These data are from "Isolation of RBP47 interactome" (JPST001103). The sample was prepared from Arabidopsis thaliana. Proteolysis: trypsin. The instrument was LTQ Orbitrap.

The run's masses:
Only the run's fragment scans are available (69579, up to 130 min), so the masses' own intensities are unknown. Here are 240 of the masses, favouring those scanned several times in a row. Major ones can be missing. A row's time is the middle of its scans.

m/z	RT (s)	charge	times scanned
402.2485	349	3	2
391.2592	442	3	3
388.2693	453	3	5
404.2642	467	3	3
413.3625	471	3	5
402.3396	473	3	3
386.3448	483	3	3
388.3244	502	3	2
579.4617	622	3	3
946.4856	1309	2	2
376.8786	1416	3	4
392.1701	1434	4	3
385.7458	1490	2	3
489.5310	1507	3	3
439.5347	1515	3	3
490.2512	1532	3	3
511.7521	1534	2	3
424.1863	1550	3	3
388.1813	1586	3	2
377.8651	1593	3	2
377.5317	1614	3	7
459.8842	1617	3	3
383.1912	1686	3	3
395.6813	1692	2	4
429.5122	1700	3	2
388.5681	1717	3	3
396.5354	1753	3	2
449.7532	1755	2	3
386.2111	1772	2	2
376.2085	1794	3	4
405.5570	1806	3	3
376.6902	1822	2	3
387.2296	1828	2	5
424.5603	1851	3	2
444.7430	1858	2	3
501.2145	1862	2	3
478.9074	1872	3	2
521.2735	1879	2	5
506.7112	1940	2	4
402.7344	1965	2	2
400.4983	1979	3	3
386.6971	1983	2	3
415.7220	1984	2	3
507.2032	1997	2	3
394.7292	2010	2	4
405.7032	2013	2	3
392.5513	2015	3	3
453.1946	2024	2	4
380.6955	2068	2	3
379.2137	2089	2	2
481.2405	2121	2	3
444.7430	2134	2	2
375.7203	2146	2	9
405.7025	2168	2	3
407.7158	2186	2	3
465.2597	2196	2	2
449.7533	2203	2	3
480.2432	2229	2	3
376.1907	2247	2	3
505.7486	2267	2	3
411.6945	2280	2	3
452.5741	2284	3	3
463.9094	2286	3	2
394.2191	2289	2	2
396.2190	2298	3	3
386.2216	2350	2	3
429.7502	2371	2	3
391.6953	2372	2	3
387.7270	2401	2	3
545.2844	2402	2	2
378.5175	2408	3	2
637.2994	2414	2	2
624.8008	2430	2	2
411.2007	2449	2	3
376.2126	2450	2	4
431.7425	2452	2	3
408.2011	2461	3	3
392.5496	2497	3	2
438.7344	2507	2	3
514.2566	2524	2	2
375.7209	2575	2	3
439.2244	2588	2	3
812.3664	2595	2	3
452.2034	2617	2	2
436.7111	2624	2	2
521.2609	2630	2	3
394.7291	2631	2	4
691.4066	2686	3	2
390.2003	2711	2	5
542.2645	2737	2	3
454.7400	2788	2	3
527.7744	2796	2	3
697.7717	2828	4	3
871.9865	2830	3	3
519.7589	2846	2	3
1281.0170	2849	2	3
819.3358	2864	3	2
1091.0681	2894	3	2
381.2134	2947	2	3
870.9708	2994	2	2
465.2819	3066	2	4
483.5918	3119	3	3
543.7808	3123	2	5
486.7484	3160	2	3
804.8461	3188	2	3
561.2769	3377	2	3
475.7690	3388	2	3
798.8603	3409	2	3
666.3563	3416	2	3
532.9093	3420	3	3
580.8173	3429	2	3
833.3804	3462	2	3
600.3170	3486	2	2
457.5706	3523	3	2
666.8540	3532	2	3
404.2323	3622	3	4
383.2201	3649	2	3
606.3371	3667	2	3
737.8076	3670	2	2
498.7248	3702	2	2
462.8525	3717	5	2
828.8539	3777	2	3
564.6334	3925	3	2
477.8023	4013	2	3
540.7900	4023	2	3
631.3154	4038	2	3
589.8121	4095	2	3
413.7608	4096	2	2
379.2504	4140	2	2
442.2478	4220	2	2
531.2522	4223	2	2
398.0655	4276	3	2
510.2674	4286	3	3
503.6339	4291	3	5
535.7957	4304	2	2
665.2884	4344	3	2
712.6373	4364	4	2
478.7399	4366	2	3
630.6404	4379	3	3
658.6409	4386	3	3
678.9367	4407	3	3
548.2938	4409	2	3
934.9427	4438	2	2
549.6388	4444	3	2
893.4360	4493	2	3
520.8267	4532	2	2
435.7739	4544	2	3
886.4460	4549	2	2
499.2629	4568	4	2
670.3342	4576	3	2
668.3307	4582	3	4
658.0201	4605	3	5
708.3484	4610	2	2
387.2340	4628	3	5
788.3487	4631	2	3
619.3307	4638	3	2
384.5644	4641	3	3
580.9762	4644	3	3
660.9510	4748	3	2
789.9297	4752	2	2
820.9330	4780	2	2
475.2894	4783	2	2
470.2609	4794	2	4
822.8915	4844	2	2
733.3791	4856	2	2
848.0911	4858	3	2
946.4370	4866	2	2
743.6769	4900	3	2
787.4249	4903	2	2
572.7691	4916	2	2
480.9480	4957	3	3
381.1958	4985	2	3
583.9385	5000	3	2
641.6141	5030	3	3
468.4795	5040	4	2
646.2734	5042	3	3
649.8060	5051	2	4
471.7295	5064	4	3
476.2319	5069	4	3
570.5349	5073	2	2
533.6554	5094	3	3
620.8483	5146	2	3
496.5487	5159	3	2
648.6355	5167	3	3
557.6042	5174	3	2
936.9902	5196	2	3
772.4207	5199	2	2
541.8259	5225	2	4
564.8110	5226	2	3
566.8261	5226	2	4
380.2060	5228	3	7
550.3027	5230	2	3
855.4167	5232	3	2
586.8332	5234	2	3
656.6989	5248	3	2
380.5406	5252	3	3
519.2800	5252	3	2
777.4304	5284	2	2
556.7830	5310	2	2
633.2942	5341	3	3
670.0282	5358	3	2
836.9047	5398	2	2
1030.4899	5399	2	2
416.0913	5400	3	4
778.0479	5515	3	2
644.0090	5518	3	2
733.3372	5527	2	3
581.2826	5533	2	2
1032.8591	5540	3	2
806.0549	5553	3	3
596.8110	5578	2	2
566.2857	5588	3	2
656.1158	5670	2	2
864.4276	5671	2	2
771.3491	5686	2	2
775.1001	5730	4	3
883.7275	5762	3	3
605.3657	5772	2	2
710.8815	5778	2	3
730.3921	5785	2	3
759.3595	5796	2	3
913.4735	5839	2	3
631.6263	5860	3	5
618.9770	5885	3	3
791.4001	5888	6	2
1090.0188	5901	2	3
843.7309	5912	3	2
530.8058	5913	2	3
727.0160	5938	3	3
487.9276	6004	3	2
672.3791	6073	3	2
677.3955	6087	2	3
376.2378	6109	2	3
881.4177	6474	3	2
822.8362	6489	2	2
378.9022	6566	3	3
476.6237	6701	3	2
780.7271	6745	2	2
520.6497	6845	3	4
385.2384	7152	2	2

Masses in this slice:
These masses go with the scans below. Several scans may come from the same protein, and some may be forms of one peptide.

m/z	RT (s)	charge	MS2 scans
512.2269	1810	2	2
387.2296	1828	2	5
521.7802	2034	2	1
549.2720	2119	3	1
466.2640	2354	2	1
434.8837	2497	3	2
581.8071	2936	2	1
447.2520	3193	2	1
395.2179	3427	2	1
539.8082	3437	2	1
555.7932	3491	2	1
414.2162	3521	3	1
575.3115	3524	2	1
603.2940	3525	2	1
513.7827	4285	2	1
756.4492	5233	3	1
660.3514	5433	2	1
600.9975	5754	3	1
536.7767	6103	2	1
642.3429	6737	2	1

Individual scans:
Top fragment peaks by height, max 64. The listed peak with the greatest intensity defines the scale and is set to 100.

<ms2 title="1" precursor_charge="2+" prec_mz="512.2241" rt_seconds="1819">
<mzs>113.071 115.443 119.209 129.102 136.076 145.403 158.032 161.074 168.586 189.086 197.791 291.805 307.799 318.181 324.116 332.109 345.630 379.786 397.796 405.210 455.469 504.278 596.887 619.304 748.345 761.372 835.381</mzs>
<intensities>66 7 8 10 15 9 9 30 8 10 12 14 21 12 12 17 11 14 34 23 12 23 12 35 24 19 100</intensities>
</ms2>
Fragment ions:
318.181,y3
405.210,y4
504.278,y5
619.304,y6
748.345,y7
835.381,y8
129.102,y1-H2O
161.074,a2
332.109,int. SED
Peptide: GMSEDVSGNK
P(correct): 0.99
Alternative assignments: n/a
Source protein: 110 kDa U5 small nuclear ribonucleoprotein component CLO (CLO, Q9LNC5) (or a close relative)

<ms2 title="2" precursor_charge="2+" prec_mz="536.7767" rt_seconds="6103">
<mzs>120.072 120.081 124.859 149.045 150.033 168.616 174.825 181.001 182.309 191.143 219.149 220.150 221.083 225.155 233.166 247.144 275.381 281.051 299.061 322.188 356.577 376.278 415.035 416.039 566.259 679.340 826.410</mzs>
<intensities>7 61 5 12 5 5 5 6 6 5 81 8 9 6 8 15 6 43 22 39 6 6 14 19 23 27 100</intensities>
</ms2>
Fragment ions:
322.188,y2
566.259,y4
679.340,y5
826.410,y6
247.144,b2
219.149,a2
120.081,immonium F
220.150,a2 isotope
Peptide: FVFLEDFR
P(correct): 0.98
Alternative assignments: n/a
Source protein: High mobility group B protein 1 (HMGB1, O49595) (or a close relative)

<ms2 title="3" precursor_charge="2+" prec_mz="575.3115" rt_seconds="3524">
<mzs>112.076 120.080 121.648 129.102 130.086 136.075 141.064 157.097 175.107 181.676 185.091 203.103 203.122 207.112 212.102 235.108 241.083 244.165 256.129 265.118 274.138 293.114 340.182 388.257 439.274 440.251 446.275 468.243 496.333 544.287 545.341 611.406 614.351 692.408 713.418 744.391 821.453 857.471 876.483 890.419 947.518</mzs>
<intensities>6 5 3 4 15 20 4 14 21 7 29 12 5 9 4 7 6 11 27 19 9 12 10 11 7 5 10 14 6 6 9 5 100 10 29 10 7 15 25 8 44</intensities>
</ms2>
Fragment ions:
388.257,y3
614.351,y5
713.418,y6
876.483,y7
947.518,y8
203.103,b2
274.138,b3
129.102,y1-H2O
130.086,y1-NH3
185.091,b2-H2O
256.129,b3-H2O
175.107,a2
207.112,int. AY-CO
235.108,int. AY
468.243,int. PELQ
136.075,immonium Y
Peptide: TTAYVPELQK
P(correct): 0.99
Alternative assignments: n/a
Source protein: Formamidopyrimidine-DNA glycosylase (FPG1, O80358)

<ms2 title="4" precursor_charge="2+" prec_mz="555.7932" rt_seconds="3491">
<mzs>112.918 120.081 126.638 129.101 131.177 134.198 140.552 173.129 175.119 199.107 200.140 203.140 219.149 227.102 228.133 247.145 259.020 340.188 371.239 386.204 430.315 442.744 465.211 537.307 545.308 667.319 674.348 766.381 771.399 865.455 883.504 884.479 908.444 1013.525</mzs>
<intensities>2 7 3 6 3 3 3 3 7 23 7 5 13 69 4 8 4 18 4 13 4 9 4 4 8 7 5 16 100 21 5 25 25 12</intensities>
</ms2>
Fragment ions:
175.119,y1
545.308,y5
674.348,y6
771.399,y7
386.204,y7(2+)
884.479,y8
442.744,y8(2+)
1013.525,y9
227.102,b2
340.188,b3
199.107,a2
Peptide: PELPEVEAAR
P(correct): 0.99
Alternative assignments: n/a
Source protein: Formamidopyrimidine-DNA glycosylase (FPG1, O80358)

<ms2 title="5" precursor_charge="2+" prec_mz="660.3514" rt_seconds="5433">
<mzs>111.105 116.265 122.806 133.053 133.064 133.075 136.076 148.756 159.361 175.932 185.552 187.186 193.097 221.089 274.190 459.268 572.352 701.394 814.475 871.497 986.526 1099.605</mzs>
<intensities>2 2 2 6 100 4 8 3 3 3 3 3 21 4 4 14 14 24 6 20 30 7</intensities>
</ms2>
Fragment ions:
274.190,y2
459.268,y4
572.352,y5
701.394,y6
814.475,y7
871.497,y8
986.526,y9
1099.605,y10
221.089,b2
193.097,a2
136.076,immonium Y
Peptide: GYLDGLEIGQVR
P(correct): 0.99
Alternative assignments: n/a
Source protein: ATP synthase subunit alpha, chloroplastic (atpA, P56757)

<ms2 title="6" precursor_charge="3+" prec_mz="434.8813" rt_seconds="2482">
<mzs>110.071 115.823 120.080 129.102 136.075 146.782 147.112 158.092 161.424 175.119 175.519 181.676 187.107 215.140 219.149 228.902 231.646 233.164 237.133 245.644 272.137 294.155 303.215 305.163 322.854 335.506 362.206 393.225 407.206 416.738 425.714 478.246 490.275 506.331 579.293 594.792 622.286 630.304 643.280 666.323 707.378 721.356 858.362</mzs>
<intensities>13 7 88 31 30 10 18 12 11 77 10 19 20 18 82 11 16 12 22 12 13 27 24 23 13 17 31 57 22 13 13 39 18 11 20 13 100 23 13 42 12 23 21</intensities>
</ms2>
Fragment ions:
175.119,y1
407.206,y3
478.246,y4
579.293,y5
666.323,y6
237.133,b2
294.155,b3
393.225,b4
490.275,b5
245.644,b5(2+)
158.092,y1-NH3
110.071,immonium H
Peptide: VHGVPM[Oxidation]STATMR
P(correct): 0.99
Alternative assignments: n/a
Source protein: Glutathione S-transferase F8, chloroplastic (GSTF8, Q96266)

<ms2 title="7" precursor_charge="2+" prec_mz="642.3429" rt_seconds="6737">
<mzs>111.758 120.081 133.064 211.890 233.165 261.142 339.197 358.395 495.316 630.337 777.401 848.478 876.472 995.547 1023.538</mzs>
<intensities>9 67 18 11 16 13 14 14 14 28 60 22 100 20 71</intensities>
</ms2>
Fragment ions:
261.142,y2
630.337,b6
777.401,b7
876.472,b8
1023.538,b9
848.478,a8
995.547,a9
120.081,immonium F
Peptide: RAPSAFFVFLE
P(correct): 0.90
Alternative assignments: n/a
Source protein: High mobility group B protein 1 (HMGB1, O49595)

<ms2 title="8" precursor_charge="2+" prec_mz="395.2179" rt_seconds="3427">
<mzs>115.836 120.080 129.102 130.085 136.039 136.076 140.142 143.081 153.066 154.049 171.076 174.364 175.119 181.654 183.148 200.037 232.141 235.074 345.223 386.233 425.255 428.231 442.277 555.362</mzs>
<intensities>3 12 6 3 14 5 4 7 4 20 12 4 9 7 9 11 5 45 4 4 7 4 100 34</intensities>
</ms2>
Fragment ions:
175.119,y1
232.141,y2
345.223,y3
442.277,y4
555.362,y5
235.074,b2
425.255,y4-NH3
171.076,b2-CH4SO
Peptide: SM[Oxidation]IPIGR
P(correct): 0.99
Alternative assignments: n/a
Source protein: ATP synthase subunit alpha, chloroplastic (atpA, P56757)

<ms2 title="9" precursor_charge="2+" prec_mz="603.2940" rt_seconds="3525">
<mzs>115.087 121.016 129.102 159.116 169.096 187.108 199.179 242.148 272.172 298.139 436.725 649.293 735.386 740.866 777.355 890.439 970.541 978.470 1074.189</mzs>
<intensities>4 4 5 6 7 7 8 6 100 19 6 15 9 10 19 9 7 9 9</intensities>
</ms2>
Fragment ions:
272.172,y2
649.293,y5
777.355,y6
890.439,y7
187.108,b2
169.096,b2-H2O
298.139,b3-H2O
159.116,a2
Peptide: VSEIQFDDPR
P(correct): 0.99
Alternative assignments: n/a
Source protein: Protein CROWDED NUCLEI 1 (CRWN1, F4HRT5)

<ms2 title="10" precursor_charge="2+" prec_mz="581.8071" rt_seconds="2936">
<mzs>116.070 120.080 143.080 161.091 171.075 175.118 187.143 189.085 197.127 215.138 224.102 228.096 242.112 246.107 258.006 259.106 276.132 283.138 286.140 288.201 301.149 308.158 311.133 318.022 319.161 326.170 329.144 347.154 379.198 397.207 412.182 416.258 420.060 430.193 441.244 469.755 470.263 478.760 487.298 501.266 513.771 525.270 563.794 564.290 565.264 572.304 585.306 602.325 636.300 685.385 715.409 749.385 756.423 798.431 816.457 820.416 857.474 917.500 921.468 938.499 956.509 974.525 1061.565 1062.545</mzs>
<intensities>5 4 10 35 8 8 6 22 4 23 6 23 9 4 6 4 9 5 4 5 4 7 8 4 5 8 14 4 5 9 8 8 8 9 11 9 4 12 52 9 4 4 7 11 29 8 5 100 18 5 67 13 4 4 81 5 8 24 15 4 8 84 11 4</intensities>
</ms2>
Fragment ions:
175.118,y1
288.201,y2
416.258,y3
487.298,y4
602.325,y5
715.409,y6
816.457,y7
917.500,y8
974.525,y9
1061.565,y10
189.085,b2
246.107,b3
347.154,b4
470.263,y4-NH3
585.306,y5-NH3
798.431,y7-H2O
956.509,y9-H2O
478.760,y9-H2O(2+)
171.075,b2-H2O
228.096,b3-H2O
329.144,b4-H2O
430.193,b5-H2O
161.091,a2
319.161,a4
187.143,int. TI-CO
197.127,int. TI-H2O
215.138,int. TI
Peptide: TSGTTIDAQLR
P(correct): 0.99
Alternative assignments: n/a
Source protein: Formate dehydrogenase, chloroplastic/mitochondrial (FDH1, Q9S7E4)

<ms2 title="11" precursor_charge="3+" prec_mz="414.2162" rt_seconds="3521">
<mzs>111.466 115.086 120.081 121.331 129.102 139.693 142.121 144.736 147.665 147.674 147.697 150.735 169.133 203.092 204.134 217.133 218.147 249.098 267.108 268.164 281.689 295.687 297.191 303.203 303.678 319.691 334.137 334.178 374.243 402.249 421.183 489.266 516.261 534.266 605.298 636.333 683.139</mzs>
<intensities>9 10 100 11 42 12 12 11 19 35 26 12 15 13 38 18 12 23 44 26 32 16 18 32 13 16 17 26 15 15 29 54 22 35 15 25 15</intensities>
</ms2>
Fragment ions:
204.134,y2
303.203,y3
489.266,y5
636.333,y6
267.108,b2
421.183,b4
534.266,b5
605.298,b6
129.102,y1-H2O
249.098,b2-H2O
516.261,b5-H2O
268.164,int. PGI
334.137,int. FGE
120.081,immonium F
Peptide: EHPGIAFGEVGK
P(correct): 0.99
Alternative assignments: n/a
Source protein: FACT complex subunit SSRP1 (SSRP1, Q05153)

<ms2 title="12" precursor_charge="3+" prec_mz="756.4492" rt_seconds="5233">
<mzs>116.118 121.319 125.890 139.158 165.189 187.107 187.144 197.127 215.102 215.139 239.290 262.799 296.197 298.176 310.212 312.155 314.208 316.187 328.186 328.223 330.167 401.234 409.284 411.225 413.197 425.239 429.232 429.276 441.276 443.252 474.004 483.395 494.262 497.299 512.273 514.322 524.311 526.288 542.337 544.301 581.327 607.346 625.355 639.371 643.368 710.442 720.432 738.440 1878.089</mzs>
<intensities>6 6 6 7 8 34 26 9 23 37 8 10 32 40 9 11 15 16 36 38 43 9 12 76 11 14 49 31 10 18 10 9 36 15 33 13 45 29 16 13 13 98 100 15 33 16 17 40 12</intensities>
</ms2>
Fragment ions: none
Peptide: unassigned

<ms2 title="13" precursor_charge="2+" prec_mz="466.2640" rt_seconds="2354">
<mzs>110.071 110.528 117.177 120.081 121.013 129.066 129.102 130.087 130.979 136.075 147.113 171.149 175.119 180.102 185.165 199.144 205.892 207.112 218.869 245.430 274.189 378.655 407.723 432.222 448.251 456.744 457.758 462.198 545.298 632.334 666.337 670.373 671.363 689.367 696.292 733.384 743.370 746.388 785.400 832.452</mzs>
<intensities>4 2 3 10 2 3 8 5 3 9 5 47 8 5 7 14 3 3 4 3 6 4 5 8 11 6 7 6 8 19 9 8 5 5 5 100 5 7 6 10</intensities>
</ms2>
Fragment ions:
175.119,y1
432.222,y3
632.334,y5
733.384,y6
832.452,y7
199.144,b2
407.723,y7-H2O(2+)
171.149,a2
Peptide: VVTSLQER
P(correct): 0.99
Alternative assignments: n/a
Source protein: ATP synthase subunit alpha, chloroplastic (atpA, P56757)

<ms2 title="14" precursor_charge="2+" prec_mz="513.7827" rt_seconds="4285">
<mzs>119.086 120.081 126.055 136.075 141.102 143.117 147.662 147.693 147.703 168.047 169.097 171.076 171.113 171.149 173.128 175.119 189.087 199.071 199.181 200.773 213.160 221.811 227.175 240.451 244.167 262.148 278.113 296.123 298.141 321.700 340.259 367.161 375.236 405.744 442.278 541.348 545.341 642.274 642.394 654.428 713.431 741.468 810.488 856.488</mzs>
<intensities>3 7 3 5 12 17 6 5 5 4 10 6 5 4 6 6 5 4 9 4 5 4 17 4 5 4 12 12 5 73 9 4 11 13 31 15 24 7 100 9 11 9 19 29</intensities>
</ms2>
Fragment ions:
175.119,y1
262.148,y2
375.236,y3
545.341,y5
642.394,y6
321.700,y6(2+)
713.431,y7
810.488,y8
405.744,y8(2+)
199.071,b2-H2O
296.123,b3-H2O
367.161,b4-H2O
189.087,a2
141.102,int. PA-CO
143.117,int. GI-CO
169.097,int. PA
171.113,int. GI
199.181,int. II-CO
227.175,int. II
Peptide: ESPAPGIISR
P(correct): 0.99
Alternative assignments: n/a
Source protein: ATP synthase subunit alpha, chloroplastic (atpA, P56757)

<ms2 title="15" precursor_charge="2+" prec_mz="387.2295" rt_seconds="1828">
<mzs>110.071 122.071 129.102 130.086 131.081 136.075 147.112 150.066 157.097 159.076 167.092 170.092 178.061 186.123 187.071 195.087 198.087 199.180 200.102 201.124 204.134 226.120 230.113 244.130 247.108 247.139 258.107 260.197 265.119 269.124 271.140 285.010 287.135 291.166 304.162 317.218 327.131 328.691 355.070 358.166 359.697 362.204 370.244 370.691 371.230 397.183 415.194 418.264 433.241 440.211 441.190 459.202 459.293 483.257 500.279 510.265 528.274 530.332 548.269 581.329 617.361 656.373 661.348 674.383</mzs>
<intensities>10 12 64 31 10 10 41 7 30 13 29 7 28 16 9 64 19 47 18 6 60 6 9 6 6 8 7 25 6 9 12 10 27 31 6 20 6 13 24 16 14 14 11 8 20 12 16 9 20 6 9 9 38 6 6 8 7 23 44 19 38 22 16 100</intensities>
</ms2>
Fragment ions:
147.112,y1
260.197,y2
459.293,y4
530.332,y5
617.361,y6
674.383,y7
157.097,b2
244.130,b3
130.086,y1-NH3
370.244,y3-H2O
371.230,y3-NH3
656.373,y7-H2O
328.691,y7-H2O(2+)
226.120,b3-H2O
129.102,a2
230.113,int. SAA
271.140,int. AAQ
287.135,int. GSAA
Peptide: VGSAAQIK
P(correct): 0.50
Alternative assignments: VGSAAQLK 0.50
These differ only by I and L, which have the same mass.
Source protein: ATP synthase subunit alpha, chloroplastic (atpA, P56757)

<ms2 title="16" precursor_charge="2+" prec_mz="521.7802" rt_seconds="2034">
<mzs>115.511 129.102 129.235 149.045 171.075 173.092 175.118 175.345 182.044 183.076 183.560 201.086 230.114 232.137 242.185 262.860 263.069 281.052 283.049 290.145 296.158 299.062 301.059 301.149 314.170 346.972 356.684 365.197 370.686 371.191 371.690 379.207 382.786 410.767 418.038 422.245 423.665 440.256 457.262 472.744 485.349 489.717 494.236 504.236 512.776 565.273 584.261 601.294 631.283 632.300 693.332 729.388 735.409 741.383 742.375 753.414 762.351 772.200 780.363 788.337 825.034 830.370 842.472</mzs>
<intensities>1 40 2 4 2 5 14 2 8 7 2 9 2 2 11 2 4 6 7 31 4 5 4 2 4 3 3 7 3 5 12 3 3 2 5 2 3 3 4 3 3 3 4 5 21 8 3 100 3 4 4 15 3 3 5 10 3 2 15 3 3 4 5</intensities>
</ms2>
Fragment ions:
175.118,y1
290.145,y2
504.236,y4
601.294,y5
301.149,y5(2+)
729.388,y6
365.197,y6(2+)
842.472,y7
457.262,y8(2+)
201.086,b2
314.170,b3
753.414,b7
584.261,y5-NH3
356.684,y6-NH3(2+)
183.076,b2-H2O
296.158,b3-H2O
735.409,b7-H2O
173.092,a2
512.776,precursor-H2O(2+)
242.185,int. LK
Peptide: EALKPVDDR
P(correct): 0.99
Alternative assignments: n/a
Source protein: High mobility group B protein 1 (HMGB1, O49595)

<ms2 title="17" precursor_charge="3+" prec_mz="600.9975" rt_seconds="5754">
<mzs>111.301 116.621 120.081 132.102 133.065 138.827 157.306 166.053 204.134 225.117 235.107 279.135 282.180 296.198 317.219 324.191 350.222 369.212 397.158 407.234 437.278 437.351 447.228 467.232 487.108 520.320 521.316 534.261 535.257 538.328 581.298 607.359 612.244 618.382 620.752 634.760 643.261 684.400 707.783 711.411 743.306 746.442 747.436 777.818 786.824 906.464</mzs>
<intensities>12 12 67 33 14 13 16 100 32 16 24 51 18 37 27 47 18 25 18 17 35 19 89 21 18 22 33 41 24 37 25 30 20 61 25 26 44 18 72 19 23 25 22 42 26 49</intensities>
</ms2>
Fragment ions:
204.134,y2
317.219,y3
618.382,y6
746.442,y7
350.222,b3
407.234,b4
520.320,b5
607.359,b6
906.464,b9
120.081,immonium F
Peptide: VIHGISPSDFQTSILGK picked at isotope +2
P(correct): 0.99
Alternative assignments: n/a
Source protein: Formamidopyrimidine-DNA glycosylase (FPG1, O80358)

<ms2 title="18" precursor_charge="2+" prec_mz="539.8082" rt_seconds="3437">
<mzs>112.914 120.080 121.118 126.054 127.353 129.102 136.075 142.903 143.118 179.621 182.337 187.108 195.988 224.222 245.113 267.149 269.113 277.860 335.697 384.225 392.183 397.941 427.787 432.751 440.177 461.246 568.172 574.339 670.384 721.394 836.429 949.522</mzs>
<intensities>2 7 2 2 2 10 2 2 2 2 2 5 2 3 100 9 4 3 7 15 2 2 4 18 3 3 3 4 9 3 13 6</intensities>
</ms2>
Fragment ions:
461.246,y5
574.339,y6
721.394,y7
836.429,y8
949.522,y9
120.080,immonium F
Peptide: KIDFITAGGR picked at isotope +1
P(correct): 0.90
Alternative assignments: n/a
Source protein: Formamidopyrimidine-DNA glycosylase (FPG1, O80358)

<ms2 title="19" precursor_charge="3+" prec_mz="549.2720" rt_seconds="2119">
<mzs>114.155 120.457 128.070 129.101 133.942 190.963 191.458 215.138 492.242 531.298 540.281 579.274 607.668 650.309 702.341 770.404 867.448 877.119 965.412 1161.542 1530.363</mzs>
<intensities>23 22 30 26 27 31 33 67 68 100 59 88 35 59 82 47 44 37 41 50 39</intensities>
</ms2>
Fragment ions:
492.242,y4
579.274,y5
650.309,y6
965.412,y9
1161.542,y11
702.341,y13(2+)
867.448,b8
215.138,a2
Peptide: LENKPVGEEASSETR
P(correct): 0.99
Alternative assignments: n/a
Source protein: E3 ubiquitin-protein ligase UPL1 (UPL1, Q8GY23)

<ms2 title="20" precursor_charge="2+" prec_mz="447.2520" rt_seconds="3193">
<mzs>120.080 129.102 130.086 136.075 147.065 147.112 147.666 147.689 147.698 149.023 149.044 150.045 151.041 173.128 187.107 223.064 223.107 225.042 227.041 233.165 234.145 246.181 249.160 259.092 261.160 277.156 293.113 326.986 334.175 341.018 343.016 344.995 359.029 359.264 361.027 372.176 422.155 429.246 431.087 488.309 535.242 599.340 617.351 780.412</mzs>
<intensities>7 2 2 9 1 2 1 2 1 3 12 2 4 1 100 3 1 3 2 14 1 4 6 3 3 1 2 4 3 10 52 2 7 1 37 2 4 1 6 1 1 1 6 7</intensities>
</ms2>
Fragment ions:
147.112,y1
246.181,y2
359.264,y3
488.309,y4
617.351,y5
780.412,y6
277.156,b2
535.242,b4
129.102,y1-H2O
130.086,y1-NH3
599.340,y5-H2O
249.160,a2
136.075,immonium Y
Peptide: LYEEIVK
P(correct): 0.85
Alternative assignments: another sequence or form 0.15
Source protein: Signal recognition particle subunit SRP72 (At1g67680, Q9FXD4)

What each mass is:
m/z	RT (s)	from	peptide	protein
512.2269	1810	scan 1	GMSEDVSGNK	CLO (or a close relative)
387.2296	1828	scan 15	VGSAAQIK (I or L uncertain)	atpA
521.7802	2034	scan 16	EALKPVDDR	HMGB1
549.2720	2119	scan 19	LENKPVGEEASSETR	UPL1
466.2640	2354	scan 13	VVTSLQER	atpA
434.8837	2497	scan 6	VHGVPM[Oxidation]STATMR	GSTF8
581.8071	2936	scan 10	TSGTTIDAQLR	FDH1
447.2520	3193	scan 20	LYEEIVK	Signal recognition particle subunit SRP72 (Q9FXD4)
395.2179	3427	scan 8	SM[Oxidation]IPIGR	atpA
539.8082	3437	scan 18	KIDFITAGGR picked at isotope +1	FPG1
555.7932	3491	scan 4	PELPEVEAAR	FPG1
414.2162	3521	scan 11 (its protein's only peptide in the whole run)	EHPGIAFGEVGK	SSRP1 (rests on one peptide)
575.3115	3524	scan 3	TTAYVPELQK	FPG1
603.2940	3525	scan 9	VSEIQFDDPR	CRWN1
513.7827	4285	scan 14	ESPAPGIISR	atpA
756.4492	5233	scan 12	not assigned	-
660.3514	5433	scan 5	GYLDGLEIGQVR	atpA
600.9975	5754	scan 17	VIHGISPSDFQTSILGK picked at isotope +2	FPG1
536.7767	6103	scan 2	FVFLEDFR	HMGB1 (or a close relative)
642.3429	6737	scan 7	RAPSAFFVFLE	HMGB1

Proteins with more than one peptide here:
- Scans 2, 7 and 16: 3 peptides of High mobility group B protein 1 (HMGB1, O49595). These scans cover residues 15-23 and 55-68 of its 178 residues. 1 of the peptides could also come from a close relative.
- Scans 3, 4, 17 and 18: 4 peptides of Formamidopyrimidine-DNA glycosylase (FPG1, O80358). These scans cover residues 2-11, 34-50 and 258-277 of its 390 residues.
- Scans 5, 8, 13, 14 and 15: 5 peptides of ATP synthase subunit alpha, chloroplastic (atpA, P56757). These scans cover residues 131-140, 156-162, 209-216, 367-374 and 444-455 of its 507 residues.